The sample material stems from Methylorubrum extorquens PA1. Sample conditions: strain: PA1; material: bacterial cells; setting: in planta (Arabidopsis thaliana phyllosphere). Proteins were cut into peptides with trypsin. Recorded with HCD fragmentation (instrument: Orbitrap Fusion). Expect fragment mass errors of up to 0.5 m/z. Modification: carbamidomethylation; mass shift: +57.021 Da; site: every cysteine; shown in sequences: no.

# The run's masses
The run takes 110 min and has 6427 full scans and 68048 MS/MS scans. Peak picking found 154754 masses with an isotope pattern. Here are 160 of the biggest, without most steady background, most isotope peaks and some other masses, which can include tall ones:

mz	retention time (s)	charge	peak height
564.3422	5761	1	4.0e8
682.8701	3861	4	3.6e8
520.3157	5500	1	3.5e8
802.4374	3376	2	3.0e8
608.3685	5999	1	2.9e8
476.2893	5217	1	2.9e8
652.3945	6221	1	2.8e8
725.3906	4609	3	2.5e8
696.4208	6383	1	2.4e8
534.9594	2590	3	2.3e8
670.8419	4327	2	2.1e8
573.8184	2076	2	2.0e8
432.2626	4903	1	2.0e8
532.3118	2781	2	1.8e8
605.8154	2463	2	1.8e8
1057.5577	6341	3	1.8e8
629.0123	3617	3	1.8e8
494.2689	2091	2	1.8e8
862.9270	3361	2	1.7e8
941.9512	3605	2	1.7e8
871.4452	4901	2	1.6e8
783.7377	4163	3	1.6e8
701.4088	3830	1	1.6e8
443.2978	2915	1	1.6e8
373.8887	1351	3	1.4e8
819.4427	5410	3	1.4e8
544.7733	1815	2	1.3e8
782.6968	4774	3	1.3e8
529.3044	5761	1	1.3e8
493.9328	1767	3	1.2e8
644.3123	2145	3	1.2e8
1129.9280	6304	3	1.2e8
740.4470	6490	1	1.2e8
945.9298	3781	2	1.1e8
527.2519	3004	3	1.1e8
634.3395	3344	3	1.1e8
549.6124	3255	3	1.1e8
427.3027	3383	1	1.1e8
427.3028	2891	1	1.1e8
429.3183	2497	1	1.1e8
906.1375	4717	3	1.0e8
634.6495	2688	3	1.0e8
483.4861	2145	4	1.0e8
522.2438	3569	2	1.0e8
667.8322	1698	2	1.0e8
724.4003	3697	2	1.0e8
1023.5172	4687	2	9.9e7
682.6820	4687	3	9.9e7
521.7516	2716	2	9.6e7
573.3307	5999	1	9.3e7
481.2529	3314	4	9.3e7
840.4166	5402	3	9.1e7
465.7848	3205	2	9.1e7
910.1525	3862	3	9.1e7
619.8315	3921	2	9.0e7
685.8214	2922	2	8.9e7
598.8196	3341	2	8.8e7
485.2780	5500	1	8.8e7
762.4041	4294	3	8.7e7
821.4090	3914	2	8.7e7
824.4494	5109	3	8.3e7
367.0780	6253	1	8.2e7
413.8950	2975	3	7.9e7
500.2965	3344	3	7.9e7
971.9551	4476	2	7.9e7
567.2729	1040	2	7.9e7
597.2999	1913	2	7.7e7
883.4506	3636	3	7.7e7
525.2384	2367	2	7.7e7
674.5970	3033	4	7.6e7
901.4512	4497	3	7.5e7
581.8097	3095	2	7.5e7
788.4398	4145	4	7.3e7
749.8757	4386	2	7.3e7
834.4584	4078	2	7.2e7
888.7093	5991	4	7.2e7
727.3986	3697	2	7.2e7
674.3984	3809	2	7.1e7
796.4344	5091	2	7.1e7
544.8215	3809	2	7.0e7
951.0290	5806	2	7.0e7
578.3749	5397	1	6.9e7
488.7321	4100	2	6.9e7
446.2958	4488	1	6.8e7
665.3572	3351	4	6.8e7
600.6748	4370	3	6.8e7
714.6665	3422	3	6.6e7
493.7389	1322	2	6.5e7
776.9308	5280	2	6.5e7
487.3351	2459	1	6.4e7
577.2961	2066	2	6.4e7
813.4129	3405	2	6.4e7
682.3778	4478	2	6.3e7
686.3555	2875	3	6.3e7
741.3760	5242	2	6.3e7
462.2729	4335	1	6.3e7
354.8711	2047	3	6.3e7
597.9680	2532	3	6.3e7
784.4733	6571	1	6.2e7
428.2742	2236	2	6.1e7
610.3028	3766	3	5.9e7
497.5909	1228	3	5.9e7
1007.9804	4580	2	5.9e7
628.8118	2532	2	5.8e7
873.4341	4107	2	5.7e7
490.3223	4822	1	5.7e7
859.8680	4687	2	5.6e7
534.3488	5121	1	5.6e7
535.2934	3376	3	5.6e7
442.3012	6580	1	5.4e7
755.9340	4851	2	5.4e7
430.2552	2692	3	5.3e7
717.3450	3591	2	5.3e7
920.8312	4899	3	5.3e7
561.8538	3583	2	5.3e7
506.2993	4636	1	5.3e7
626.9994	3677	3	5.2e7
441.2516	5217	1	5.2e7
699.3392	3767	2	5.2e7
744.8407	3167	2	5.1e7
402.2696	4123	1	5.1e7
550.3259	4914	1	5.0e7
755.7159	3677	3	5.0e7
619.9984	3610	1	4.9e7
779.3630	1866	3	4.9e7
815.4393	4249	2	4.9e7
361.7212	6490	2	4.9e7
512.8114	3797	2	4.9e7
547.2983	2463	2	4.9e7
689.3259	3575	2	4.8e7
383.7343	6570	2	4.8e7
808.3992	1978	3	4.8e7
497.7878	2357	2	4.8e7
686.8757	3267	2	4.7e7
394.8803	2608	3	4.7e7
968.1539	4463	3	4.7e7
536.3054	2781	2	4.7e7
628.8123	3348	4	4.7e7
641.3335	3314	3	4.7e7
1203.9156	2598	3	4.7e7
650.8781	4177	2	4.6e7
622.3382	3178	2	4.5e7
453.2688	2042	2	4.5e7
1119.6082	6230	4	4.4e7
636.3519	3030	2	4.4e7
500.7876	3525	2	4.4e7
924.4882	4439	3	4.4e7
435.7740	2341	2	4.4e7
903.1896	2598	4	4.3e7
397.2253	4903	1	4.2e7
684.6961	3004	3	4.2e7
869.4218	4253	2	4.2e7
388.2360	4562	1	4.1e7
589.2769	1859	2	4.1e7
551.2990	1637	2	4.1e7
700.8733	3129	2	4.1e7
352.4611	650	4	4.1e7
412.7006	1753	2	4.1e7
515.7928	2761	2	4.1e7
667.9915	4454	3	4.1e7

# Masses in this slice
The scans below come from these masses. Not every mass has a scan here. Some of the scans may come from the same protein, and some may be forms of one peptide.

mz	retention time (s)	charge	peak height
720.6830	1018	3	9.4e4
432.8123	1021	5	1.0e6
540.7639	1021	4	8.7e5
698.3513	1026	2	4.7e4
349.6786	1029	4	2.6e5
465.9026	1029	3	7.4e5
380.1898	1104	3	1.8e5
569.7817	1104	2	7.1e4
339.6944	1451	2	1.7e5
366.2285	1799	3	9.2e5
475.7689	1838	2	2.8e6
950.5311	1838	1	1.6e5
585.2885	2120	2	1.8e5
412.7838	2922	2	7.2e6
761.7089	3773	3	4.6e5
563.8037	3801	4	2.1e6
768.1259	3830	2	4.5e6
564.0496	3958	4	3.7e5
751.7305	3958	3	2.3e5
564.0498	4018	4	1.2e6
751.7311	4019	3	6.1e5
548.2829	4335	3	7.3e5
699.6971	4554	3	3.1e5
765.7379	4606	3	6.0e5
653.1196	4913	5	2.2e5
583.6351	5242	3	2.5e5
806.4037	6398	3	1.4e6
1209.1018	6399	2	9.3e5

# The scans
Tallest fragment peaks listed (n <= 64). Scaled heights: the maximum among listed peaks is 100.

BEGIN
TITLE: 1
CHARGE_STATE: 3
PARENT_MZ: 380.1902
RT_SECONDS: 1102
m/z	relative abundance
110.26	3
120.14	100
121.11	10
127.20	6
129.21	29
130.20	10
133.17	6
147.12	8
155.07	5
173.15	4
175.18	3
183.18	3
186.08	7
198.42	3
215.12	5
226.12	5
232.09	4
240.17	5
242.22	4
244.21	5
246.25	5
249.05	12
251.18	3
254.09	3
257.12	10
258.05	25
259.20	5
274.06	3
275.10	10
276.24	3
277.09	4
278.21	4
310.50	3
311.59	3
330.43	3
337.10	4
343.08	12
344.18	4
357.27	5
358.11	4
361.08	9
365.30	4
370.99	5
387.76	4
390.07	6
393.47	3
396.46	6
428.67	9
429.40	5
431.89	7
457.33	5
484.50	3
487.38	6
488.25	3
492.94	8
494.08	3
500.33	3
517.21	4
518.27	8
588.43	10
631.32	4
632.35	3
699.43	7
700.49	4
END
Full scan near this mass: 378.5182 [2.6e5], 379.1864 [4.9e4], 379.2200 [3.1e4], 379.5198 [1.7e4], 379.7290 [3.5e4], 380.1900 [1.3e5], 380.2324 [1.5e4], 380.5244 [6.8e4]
Interpreted peaks: y1 147.12 | y2 275.10 | y3 390.07 | y4 518.27 | y5 631.32 | b2 277.09 | y2-H2O 257.12 | y2-NH3 258.05 | a2 249.05 | y1-H2O or y2-H2O++ 129.21 | imm. F 120.14
Candidates:
1. FEACLKDQK, probability 0.99

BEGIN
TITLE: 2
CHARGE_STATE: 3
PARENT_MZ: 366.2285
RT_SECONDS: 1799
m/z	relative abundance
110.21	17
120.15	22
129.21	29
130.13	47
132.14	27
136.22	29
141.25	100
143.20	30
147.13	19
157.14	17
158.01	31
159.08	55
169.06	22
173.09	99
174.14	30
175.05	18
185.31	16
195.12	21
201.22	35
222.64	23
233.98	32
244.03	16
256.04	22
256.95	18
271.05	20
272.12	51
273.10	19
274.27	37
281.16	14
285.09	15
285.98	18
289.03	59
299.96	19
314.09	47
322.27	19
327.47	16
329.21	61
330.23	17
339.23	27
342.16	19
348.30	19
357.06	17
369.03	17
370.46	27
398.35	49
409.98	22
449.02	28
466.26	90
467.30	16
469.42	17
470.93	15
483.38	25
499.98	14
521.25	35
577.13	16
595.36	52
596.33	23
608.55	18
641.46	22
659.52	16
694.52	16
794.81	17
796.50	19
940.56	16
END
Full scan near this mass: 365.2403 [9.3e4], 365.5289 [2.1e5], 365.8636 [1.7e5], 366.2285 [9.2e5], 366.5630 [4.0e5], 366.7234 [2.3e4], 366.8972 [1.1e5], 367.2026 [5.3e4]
Interpreted peaks: y6++ 342.16 | y9 940.56 | y9++ 470.93 | b3 357.06 | b6++ 299.96 | y1-H2O 157.14 | b3-H2O 339.23 | a3 329.21
Candidates:
1. RISGALRPAR, probability 0.40

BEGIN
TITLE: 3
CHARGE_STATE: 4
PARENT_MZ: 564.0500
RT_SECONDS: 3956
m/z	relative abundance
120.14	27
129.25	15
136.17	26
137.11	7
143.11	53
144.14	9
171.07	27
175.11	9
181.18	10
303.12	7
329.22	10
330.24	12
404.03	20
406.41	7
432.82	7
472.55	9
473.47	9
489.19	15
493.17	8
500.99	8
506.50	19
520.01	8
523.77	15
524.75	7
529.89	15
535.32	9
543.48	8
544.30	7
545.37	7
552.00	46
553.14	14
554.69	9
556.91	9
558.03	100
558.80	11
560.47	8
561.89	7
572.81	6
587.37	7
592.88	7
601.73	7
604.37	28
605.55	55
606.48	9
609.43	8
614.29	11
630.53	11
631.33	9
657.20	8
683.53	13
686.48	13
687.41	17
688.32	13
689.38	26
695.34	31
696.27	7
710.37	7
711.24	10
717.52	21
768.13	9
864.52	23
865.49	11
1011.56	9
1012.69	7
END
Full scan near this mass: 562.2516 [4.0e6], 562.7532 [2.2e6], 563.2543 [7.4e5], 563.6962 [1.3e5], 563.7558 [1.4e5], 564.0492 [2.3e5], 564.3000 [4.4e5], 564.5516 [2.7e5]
Interpreted peaks: y1 175.11 | y2 303.12 | y4 489.19 | y5 604.37 | y6 717.52 | y7 864.52 | y7++ 432.82 | y8 1011.56 | y8++ 506.50 | y9++ 556.91 | y10++ 605.55 | y10+++ 404.03 | b2 171.07 | b9++ 472.55 | y5-NH3 587.37 | b7-NH3 710.37 | b13-H2O++ 686.48 | a2 143.11 | b13++ or y18+++ 695.34 | imm. F 120.14 | y7 M+1 865.49 | y8 M+1 1012.69
Candidates:
1. GLDTLKVESTPTFFIN(+0.98)GEKR, probability 0.98

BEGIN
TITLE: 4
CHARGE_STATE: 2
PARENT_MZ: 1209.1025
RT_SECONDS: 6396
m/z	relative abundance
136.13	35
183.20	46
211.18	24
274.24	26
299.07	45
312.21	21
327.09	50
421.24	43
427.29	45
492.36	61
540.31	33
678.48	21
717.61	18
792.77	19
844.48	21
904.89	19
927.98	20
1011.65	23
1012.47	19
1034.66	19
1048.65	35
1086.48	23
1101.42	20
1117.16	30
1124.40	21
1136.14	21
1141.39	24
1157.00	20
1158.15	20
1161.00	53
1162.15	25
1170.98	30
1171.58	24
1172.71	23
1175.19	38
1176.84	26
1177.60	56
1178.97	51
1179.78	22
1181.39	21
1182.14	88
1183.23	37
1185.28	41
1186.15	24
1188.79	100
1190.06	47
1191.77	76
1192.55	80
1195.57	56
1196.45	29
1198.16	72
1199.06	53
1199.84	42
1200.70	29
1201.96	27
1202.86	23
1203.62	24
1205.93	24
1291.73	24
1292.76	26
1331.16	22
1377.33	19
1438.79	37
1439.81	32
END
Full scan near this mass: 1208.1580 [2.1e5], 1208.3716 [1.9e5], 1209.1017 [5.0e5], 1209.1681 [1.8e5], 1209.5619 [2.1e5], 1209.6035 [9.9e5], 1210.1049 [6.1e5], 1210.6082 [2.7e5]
Interpreted peaks: y2 274.24 | y3 421.24 | y4 492.36 | y5 678.48 | y8 1048.65 | y9 1176.84 | y10 1291.73 | y11 1438.79 | b2 327.09 | a2 299.07 | y11 M+1 1439.81
Candidates:
1. YYPITDLLFDQQQNWAFVR, probability 0.99

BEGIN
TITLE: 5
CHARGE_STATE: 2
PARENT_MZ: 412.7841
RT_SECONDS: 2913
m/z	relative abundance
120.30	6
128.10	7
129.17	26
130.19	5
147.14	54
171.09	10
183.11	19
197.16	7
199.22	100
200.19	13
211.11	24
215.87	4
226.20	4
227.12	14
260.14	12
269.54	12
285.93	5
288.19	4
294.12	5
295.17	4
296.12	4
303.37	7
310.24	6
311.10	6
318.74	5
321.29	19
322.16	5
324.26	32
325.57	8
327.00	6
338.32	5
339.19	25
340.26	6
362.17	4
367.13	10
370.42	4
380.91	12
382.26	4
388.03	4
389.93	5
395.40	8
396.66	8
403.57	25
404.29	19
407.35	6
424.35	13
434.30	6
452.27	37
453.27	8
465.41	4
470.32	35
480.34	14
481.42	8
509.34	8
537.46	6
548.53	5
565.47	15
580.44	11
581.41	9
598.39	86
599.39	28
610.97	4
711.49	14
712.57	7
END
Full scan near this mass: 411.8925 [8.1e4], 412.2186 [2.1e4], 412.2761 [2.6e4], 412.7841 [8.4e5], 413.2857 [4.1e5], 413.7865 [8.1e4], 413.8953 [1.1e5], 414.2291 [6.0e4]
Interpreted peaks: y2 147.14 | y3 260.14 | y5 470.32 | y6 598.39 | y7 711.49 | b2 227.12 | b4 452.27 | b5 565.47 | y2-H2O 129.17 | b3-NH3 338.32 | b4-H2O 434.30 | a2 199.22 | a4 424.35 | a5 537.46 | b4 M+1 453.27 | y6 M+1 599.39 | y7 M+1 712.57
Candidates:
1. IIKPILGA, probability 0.99

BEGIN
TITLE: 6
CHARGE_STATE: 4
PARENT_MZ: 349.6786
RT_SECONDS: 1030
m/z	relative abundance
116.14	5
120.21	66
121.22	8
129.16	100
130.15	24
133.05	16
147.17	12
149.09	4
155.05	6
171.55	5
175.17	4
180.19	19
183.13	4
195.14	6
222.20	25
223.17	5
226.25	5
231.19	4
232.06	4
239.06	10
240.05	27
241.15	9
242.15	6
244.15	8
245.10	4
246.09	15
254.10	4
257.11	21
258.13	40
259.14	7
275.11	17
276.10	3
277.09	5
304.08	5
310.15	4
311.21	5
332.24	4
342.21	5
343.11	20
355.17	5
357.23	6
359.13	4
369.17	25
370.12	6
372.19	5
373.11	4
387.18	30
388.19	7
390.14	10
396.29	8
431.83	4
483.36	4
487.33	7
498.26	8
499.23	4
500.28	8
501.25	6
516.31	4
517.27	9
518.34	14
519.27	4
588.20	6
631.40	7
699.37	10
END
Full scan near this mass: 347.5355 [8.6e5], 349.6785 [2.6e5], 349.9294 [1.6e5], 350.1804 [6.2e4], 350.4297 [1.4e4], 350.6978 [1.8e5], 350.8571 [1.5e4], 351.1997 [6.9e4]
Compared with scan 1, this peptide measures about 257.14 Da heavier. Shared peaks include scan 1's y1, y2, y3, y4 and y5.
Interpreted peaks: y1 147.17 | y2 275.11 | y3 390.14 | y4 518.34 | y5 631.40 | y6++ 396.29 | b2 258.13 | y1-H2O 129.16 | y2-H2O 257.11 | y3-H2O 372.19 | y4-H2O 500.28 | b2-H2O 240.05 | b4-NH3 517.27 | b3-H2O or y6-H2O++ 387.18 | imm. F 120.21 | y4 M+1 519.27
Candidates:
1. EKFEACLKDQK, probability 0.99

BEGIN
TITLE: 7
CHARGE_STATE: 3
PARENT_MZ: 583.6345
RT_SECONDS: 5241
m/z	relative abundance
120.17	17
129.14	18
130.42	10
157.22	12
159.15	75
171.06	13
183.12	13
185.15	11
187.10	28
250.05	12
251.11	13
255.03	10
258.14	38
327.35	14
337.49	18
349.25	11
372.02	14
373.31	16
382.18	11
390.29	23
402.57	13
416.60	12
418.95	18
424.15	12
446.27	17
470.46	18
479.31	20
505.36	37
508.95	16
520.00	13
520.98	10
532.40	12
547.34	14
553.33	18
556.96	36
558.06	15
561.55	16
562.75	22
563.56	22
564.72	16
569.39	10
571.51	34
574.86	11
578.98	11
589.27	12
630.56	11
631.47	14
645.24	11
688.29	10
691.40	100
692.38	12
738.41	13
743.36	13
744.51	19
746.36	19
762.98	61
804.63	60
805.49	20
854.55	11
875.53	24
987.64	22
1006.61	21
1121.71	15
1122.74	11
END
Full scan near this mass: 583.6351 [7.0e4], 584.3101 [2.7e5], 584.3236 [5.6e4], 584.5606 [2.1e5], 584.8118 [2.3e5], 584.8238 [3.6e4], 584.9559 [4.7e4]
Interpreted peaks: y4 390.29 | y5 505.36 | y6 691.40 | y7 804.63 | y8 875.53 | y9 1006.61 | y10 1121.71 | y10++ 561.55 | y14++ 746.36 | b2 187.10 | b3 258.14 | b8 743.36 | y1-H2O 129.14 | y4-NH3 373.31 | imm. W 159.15 | y6 M+1 692.38 | y7 M+1 805.49 | y10 M+1 1122.74
Candidates:
1. SVAVGTLDMAIWDATAK, probability 0.99

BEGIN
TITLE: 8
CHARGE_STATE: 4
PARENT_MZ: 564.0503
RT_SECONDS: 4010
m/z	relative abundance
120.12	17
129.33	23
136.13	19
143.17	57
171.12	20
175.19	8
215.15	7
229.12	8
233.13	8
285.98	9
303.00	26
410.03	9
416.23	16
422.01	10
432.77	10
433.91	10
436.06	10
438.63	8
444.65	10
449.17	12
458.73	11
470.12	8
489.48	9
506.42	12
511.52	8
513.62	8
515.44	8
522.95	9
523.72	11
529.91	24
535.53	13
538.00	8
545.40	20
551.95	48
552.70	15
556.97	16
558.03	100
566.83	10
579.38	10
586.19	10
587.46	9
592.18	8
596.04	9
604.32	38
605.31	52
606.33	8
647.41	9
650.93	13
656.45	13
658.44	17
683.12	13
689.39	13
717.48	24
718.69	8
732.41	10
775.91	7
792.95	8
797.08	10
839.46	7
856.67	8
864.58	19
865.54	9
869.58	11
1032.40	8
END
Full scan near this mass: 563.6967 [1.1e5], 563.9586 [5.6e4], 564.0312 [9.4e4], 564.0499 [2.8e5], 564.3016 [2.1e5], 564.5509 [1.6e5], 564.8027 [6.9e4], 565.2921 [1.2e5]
The same precursor as scan 3. The peaks in common include that scan's y4, y5, y6, y7, y7++, y8++, y9++ and y10++.
Interpreted peaks: y1 175.19 | y4 489.48 | y5 604.32 | y6 717.48 | y7 864.58 | y7++ 432.77 | y8++ 506.42 | y9++ 556.97 | y10++ 605.31 | b2 171.12 | b8 856.67 | b10++ 522.95 | b8-NH3 839.46 | a2 143.17 | y2 or y5++ 303.00 | imm. F 120.12 | y7 M+1 865.54
Candidates:
1. GLDTLKVESTPTFFIN(+0.98)GEKR, probability 0.98

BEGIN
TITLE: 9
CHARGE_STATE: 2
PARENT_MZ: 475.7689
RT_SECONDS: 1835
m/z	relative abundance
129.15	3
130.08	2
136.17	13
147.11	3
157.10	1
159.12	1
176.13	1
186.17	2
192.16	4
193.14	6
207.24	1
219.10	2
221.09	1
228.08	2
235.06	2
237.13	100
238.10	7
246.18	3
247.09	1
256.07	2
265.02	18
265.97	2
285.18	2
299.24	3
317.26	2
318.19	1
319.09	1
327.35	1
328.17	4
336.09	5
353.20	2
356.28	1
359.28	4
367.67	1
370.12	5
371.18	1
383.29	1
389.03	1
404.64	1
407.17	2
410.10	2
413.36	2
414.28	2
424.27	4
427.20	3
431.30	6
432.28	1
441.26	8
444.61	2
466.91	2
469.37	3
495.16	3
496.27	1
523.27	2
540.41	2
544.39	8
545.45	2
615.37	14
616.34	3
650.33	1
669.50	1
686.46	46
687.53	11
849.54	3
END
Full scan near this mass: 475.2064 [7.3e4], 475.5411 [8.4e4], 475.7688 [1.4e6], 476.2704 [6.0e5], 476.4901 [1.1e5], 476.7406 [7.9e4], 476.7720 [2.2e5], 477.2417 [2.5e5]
Interpreted peaks: y1 147.11 | y2 246.18 | y4 431.30 | y5 544.39 | y6 615.37 | y7 686.46 | y8 849.54 | b2 265.02 | b3 336.09 | y1-H2O 129.15 | y2-H2O 228.08 | y3-H2O 299.24 | a2 237.13 | precursor-H2O++ 466.91 | imm. Y 136.17 | y4 M+1 432.28 | y5 M+1 545.45 | y7 M+1 687.53
Candidates:
1. TYAAINAVK, probability 0.99

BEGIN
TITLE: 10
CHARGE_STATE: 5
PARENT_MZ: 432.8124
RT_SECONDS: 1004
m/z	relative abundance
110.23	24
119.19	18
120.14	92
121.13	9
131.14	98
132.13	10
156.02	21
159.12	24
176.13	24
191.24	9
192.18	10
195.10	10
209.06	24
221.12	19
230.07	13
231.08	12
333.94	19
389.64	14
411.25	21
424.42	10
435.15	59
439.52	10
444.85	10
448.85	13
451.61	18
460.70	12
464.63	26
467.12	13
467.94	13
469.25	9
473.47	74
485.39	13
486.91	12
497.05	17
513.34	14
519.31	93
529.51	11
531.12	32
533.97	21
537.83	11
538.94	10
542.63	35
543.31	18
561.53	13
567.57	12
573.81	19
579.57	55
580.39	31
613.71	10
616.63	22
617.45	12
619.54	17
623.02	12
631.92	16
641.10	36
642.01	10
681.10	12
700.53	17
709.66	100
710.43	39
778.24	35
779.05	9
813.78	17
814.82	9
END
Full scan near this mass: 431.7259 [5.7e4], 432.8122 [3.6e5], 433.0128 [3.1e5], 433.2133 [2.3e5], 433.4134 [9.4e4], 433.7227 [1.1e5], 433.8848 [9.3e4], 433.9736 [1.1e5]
Interpreted peaks: y1 156.02 | y11++ 616.63 | y12++ 681.10 | y13++ 709.66 | y13+++ 473.47 | y14++ 778.24 | y14+++ 519.31 | y15+++ 542.63 | b2 159.12 | a2 131.14 | imm. H 110.23 | imm. F 120.14
Candidates:
1. SAFTQAHGEAPRPNRPGTEH, probability 0.90

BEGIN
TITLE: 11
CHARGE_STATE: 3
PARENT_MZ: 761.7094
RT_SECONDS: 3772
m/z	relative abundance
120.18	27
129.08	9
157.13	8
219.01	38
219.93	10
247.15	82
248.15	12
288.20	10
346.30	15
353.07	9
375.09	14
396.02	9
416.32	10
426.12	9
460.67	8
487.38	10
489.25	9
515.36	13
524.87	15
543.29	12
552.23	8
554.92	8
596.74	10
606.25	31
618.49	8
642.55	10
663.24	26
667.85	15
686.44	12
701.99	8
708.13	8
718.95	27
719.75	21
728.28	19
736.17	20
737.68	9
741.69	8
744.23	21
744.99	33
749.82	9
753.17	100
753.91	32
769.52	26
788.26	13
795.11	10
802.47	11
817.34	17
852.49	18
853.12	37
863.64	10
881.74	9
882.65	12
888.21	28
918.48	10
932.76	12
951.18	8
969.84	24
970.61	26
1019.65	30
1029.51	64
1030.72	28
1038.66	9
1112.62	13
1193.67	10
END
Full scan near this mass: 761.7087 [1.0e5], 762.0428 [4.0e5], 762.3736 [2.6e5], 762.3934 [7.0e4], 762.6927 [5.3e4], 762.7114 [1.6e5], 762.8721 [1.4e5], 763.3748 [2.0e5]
Interpreted peaks: y2 288.20 | y3 416.32 | y9 1029.51 | y9++ 515.36 | y10++ 596.74 | y13++ 788.26 | y15++ 852.49 | y16++ 888.21 | y17++ 969.84 | b2 247.15 | b3 346.30 | y1-H2O 157.13 | a2 219.01 | y14++ or b15-H2O++ 817.34 | imm. F 120.18
Candidates:
1. VFVYAAGGYYYPGKDDTQLR, probability 0.99

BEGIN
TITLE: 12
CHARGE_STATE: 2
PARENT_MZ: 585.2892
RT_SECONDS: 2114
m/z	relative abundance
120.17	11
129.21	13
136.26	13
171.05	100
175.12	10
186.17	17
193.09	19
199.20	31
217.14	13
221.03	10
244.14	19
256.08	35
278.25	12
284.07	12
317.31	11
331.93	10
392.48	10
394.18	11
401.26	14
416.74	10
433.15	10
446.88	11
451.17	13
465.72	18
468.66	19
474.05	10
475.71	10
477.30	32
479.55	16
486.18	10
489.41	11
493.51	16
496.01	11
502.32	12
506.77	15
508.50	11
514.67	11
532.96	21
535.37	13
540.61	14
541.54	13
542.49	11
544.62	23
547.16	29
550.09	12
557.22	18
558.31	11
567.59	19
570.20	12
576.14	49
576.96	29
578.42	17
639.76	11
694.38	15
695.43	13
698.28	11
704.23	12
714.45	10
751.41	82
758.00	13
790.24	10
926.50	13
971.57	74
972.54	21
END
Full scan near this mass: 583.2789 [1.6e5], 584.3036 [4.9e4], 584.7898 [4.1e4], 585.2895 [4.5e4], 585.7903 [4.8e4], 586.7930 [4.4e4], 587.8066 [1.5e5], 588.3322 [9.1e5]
Interpreted peaks: y1 175.12 | y4 433.15 | y5 547.16 | y6 694.38 | y7 751.41 | y9 971.57 | b2 199.20 | b3 256.08 | y9-H2O++ 477.30 | b4-H2O 401.26 | a2 171.05 | precursor-H2O++ 576.14 | imm. F 120.17 | imm. Y 136.26 | y9 M+1 972.54
Candidates:
1. VVGYGFNSNGR, probability 0.99

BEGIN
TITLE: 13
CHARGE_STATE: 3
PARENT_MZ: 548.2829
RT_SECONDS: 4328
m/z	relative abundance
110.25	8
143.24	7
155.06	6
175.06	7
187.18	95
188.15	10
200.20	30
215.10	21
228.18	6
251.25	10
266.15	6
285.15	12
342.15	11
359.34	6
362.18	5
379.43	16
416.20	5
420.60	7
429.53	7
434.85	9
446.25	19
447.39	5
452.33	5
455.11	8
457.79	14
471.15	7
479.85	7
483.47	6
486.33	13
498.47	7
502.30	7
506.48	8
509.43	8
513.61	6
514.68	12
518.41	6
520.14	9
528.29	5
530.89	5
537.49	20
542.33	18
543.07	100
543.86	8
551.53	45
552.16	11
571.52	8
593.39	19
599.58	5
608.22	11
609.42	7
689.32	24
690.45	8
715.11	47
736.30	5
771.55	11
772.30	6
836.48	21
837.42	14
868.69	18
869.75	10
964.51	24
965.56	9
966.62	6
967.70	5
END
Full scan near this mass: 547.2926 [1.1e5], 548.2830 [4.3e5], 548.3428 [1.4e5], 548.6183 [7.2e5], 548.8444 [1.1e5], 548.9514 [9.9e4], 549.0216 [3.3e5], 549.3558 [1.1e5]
Interpreted peaks: y1 175.06 | y3 359.34 | y4 446.25 | y6 689.32 | y7 836.48 | y8 964.51 | y9++ 551.53 | y10++ 608.22 | y12++ 715.11 | y13++ 771.55 | y13+++ 514.68 | b2 215.10 | b5 542.33 | b9++ 506.48 | y3-NH3 342.15 | a2 187.18 | y4 M+1 447.39 | y6 M+1 690.45 | y7 M+1 837.42 | y8 M+1 965.56
Candidates:
1. TLDVLHQFGWSPSR, probability 0.99

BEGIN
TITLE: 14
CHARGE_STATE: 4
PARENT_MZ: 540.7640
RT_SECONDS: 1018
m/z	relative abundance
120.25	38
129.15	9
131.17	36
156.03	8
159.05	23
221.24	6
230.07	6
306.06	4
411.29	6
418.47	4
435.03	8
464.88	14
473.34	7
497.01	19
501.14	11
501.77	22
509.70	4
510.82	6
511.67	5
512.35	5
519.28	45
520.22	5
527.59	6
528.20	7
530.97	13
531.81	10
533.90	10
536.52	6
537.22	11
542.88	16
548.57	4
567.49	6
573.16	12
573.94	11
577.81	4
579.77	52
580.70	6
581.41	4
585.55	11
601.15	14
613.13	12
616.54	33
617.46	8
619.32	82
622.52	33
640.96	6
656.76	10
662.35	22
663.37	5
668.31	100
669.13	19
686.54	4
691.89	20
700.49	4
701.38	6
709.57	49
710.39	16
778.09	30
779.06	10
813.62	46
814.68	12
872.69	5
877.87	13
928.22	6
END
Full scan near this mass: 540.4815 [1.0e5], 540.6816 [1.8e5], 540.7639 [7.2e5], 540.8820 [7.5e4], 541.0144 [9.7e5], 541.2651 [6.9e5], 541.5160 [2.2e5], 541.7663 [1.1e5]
Same neutral mass as scan 10, at another charge and at about the same time. The peaks in common include scan 10's b2, y1, y11++, y13++, y14++, y14+++ and y15+++.
Interpreted peaks: y1 156.03 | y11++ 616.54 | y13++ 709.57 | y14++ 778.09 | y14+++ 519.28 | y15++ 813.62 | y15+++ 542.88 | y16++ 877.87 | y16+++ 585.55 | y17++ 928.22 | y17+++ 619.32 | y18+++ 668.31 | y19+++ 691.89 | b2 159.05 | b3 306.06 | b10++ 501.14 | a2 131.17 | imm. F 120.25
Candidates:
1. SAFTQAHGEAPRPNRPGTEH, probability 0.99

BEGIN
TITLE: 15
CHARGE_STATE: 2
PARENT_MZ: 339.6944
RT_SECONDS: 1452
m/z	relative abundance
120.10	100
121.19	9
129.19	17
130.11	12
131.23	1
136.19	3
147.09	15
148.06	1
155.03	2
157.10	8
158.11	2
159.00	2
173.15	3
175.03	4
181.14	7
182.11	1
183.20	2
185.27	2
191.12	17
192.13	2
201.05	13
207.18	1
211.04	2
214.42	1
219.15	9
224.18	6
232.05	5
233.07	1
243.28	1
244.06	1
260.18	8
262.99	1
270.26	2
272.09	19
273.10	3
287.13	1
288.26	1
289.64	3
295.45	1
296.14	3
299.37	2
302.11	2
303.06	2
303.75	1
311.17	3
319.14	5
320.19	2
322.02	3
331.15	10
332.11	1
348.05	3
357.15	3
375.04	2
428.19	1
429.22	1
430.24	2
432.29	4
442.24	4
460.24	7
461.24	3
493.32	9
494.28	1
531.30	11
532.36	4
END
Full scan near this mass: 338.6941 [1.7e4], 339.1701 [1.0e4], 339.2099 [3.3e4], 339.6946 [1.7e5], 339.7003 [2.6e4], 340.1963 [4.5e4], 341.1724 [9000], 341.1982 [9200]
Interpreted peaks: no assignments
Candidates: unassigned

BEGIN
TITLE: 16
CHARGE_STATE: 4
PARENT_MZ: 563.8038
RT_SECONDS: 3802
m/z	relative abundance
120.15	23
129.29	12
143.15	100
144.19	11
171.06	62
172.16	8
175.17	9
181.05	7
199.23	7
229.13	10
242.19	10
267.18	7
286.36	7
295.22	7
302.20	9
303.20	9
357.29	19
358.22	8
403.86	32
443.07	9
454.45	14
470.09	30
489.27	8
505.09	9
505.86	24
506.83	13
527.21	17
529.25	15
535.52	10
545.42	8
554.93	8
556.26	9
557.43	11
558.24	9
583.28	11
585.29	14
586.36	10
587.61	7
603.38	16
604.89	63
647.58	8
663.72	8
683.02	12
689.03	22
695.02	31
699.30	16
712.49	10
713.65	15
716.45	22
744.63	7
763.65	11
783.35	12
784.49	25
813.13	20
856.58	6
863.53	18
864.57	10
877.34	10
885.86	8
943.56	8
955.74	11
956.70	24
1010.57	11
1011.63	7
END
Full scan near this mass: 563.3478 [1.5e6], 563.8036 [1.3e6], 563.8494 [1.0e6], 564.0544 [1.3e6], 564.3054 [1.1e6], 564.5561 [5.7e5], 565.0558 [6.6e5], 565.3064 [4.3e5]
Relative to scan 3, the neutral mass is about 0.98 Da lighter. The peaks in common include that scan's b2, y1, y4 and y10+++.
Interpreted peaks: y1 175.17 | y4 489.27 | y5 603.38 | y5++ 302.20 | y6 716.45 | y7 863.53 | y8 1010.57 | y8++ 505.86 | y10++ 604.89 | y10+++ 403.86 | y13++ 763.65 | y14++ 813.13 | y15++ 877.34 | y18+++ 695.02 | b2 171.06 | b8 856.58 | b9 943.56 | a2 143.15 | y15+++ or y5-H2O 585.29 | imm. F 120.15 | y7 M+1 864.57 | y8 M+1 1011.63
Candidates:
1. GLDTLKVESTPTFFINGEKR, probability 0.99

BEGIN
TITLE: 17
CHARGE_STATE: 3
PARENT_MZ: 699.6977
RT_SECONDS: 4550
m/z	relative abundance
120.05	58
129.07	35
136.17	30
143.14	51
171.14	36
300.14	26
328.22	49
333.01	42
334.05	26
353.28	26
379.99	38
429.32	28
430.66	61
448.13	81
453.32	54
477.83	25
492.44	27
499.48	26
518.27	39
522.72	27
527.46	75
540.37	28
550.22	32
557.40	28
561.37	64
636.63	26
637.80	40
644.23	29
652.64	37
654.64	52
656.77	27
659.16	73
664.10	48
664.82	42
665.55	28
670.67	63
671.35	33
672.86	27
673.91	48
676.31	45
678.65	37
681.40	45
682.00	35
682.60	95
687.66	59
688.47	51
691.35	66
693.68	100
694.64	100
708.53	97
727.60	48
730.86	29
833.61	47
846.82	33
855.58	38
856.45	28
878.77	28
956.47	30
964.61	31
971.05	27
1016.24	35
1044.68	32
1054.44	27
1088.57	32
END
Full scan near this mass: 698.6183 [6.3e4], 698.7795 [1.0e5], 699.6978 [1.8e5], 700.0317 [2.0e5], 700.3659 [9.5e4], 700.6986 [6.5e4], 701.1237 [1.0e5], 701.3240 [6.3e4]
Against scan 3, this peptide measures about 156.10 Da lighter. Recurring here: scan 3's b2. Shifted by that mass: that scan's y4 to 333.01 (y3 here), y5 to 448.13 (y4 here), y6 to 561.37 (y5 here), y7 to 708.53 (y6 here), y8 to 855.58 (y7 here).
Interpreted peaks: y3 333.01 | y4 448.13 | y5 561.37 | y6 708.53 | y7 855.58 | y8 956.47 | y9++ 527.46 | b2 171.14 | b7 727.60 | b10 1044.68 | b10++ 522.72 | a2 143.14 | imm. F 120.05
Candidates:
1. GLDTLKVESTPTFFIN(+0.98)GEK, probability 0.95

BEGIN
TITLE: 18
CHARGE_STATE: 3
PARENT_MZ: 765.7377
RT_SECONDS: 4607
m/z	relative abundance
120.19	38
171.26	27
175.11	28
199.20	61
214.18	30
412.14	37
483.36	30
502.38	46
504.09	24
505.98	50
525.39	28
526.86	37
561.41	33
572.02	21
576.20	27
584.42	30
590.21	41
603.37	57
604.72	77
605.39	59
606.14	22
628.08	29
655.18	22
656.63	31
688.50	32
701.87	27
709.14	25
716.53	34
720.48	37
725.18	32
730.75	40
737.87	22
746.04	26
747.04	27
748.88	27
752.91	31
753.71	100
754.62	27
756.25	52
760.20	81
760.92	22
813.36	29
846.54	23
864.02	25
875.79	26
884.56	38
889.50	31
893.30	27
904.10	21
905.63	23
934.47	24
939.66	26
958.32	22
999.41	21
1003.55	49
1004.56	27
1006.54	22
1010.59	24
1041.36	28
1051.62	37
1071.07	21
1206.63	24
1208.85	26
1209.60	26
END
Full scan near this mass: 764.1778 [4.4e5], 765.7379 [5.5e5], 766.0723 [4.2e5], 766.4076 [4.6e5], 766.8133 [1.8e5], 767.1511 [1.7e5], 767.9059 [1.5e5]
Interpreted peaks: y1 175.11 | y5 603.37 | y6 716.53 | y8 1010.59 | y8++ 505.98 | y10++ 604.72 | y11++ 655.18 | y14++ 813.36 | y17+++ 656.63 | y18++ 1041.36 | b2 214.18 | b16++ 904.10 | b4-H2O 412.14 | b5-H2O 525.39 | imm. F 120.19
Candidates:
1. (+43.01)-GLDTLKVESTPTFFINGEKR, probability 0.35

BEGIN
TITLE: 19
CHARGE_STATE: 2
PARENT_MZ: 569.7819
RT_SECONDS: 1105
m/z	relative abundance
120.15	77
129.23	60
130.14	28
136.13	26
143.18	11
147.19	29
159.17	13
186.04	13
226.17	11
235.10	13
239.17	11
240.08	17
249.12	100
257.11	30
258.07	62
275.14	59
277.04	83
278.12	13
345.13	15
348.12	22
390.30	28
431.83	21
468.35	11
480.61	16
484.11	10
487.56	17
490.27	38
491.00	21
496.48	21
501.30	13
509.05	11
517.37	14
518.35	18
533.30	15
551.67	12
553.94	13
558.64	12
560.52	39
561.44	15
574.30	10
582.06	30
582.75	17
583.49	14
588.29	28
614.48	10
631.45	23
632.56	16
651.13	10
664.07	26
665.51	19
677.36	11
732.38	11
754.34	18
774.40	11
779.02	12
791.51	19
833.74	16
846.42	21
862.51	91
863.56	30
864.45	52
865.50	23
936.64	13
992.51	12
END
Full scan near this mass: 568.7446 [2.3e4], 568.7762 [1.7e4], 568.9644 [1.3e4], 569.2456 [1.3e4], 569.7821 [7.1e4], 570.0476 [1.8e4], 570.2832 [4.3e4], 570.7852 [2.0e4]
The same neutral mass as scan 1, in a different charge state and at about the same time. Shared peaks include scan 1's b2, y1, y2, y3, y4 and y5.
Interpreted peaks: y1 147.19 | y2 275.14 | y3 390.30 | y4 518.35 | y5 631.45 | y6 791.51 | y7 862.51 | y7++ 431.83 | y8++ 496.48 | b2 277.04 | b3 348.12 | b7 864.45 | b8 992.51 | y1-H2O 129.23 | y4-NH3 501.30 | y6-NH3 774.40 | b4-H2O 490.27 | b6-NH3 732.38 | b7-H2O 846.42 | a2 249.12 | precursor-H2O++ 560.52 | y7 M+1 863.56 | b7 M+1 865.50
Candidates:
1. FEACLKDQK, probability 0.99

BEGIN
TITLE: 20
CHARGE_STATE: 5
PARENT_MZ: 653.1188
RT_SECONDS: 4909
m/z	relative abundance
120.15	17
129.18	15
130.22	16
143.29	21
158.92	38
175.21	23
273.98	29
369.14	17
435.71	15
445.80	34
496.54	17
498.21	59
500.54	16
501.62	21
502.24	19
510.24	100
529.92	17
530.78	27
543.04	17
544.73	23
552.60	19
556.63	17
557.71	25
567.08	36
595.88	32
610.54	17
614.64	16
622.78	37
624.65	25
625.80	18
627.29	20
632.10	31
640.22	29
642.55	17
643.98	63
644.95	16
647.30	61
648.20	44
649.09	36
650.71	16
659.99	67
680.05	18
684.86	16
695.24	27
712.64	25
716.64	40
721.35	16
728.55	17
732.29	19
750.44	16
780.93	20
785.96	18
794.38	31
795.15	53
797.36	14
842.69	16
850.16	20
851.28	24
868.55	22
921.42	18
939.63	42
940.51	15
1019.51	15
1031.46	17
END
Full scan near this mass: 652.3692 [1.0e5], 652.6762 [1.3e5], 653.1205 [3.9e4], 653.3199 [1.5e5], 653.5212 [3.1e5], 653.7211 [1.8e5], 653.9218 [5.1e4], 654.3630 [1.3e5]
Interpreted peaks: y1 175.21 | y3 498.21 | y5 797.36 | y6 868.55 | y7 939.63 | y13++ 794.38 | b7++ 445.80 | b8 1019.51 | b8++ 510.24 | b9++ 567.08 | b12++ 716.64 | b13++ 780.93 | y7-H2O 921.42 | b11++ or y10++ 659.99 | imm. W 158.92 | y7 M+1 940.51
Candidates:
1. LDHHCLNEIEGLENPTAEHIAAWIWHR, probability 0.99

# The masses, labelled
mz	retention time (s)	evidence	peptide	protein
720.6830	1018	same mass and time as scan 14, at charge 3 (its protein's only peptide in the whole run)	SAFTQAHGEAPRPNRPGTEH	Uncharacterized protein (A0A1S1P6W1) (rests on one peptide)
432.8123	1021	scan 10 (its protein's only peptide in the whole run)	SAFTQAHGEAPRPNRPGTEH	Uncharacterized protein (A0A1S1P6W1) (rests on one peptide)
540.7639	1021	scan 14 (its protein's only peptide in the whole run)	SAFTQAHGEAPRPNRPGTEH	Uncharacterized protein (A0A1S1P6W1) (rests on one peptide)
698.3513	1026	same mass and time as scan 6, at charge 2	EKFEACLKDQK	Thioredoxin domain-containing protein (A0A2N9APU6)
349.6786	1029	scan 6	EKFEACLKDQK	Thioredoxin domain-containing protein (A0A2N9APU6)
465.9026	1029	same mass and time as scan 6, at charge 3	EKFEACLKDQK	Thioredoxin domain-containing protein (A0A2N9APU6)
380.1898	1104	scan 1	FEACLKDQK	Thioredoxin domain-containing protein (A0A2N9APU6)
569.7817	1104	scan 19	FEACLKDQK	Thioredoxin domain-containing protein (A0A2N9APU6)
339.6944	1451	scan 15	unassigned	-
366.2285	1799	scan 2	RISGALRPAR (only a guess)	-
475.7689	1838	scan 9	TYAAINAVK	Thioredoxin domain-containing protein (A0A2N9APU6)
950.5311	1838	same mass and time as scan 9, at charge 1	TYAAINAVK	Thioredoxin domain-containing protein (A0A2N9APU6)
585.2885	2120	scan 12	VVGYGFNSNGR	Mandelate racemase/muconate lactonizing enzyme family protein (A0AAX3WGL4)
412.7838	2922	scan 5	IIKPILGA	Thioredoxin domain-containing protein (A0A2N9APU6)
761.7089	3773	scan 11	VFVYAAGGYYYPGKDDTQLR	Mandelate racemase/muconate lactonizing enzyme family protein (A0AAX3WGL4)
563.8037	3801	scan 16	GLDTLKVESTPTFFINGEKR	Thioredoxin domain-containing protein (A0A2N9APU6)
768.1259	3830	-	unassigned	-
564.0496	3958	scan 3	GLDTLKVESTPTFFIN(+0.98)GEKR	Thioredoxin domain-containing protein (A0A2N9APU6)
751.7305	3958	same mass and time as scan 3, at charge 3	GLDTLKVESTPTFFIN(+0.98)GEKR	Thioredoxin domain-containing protein (A0A2N9APU6)
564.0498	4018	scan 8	GLDTLKVESTPTFFIN(+0.98)GEKR	Thioredoxin domain-containing protein (A0A2N9APU6)
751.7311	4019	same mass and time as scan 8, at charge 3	GLDTLKVESTPTFFIN(+0.98)GEKR	Thioredoxin domain-containing protein (A0A2N9APU6)
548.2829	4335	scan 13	TLDVLHQFGWSPSR	Mandelate racemase/muconate lactonizing enzyme family protein (A0AAX3WGL4)
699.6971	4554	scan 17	GLDTLKVESTPTFFIN(+0.98)GEK	Thioredoxin domain-containing protein (A0A2N9APU6)
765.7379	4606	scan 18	(+43.01)-GLDTLKVESTPTFFINGEKR (only a guess)	Thioredoxin domain-containing protein (A0A2N9APU6), if the peptide is right
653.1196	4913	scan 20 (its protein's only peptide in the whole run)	LDHHCLNEIEGLENPTAEHIAAWIWHR	queD (rests on one peptide)
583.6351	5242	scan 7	SVAVGTLDMAIWDATAK	Mandelate racemase/muconate lactonizing enzyme family protein (A0AAX3WGL4)
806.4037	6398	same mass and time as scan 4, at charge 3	YYPITDLLFDQQQNWAFVR	Thioredoxin domain-containing protein (A0A2N9APU6)
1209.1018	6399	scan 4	YYPITDLLFDQQQNWAFVR	Thioredoxin domain-containing protein (A0A2N9APU6)

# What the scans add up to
- Scans 1, 3, 4, 5, 6, 8, 9, 16, 17 and 19: 7 peptides of Thioredoxin domain-containing protein (TK0001_2558, A0A2N9APU6, Methylorubrum extorquens). These scans cover residues 118-136, 157-176, 179-198 and 210-217 of its 217 residues. Scan 18 may belong here too.
- Scans 7, 11, 12 and 13: 4 peptides of Mandelate racemase/muconate lactonizing enzyme family protein (KEC54_02230, A0AAX3WGL4, Methylorubrum extorquens). These scans cover residues 45-55, 108-124, 146-165 and 303-316 of its 387 residues.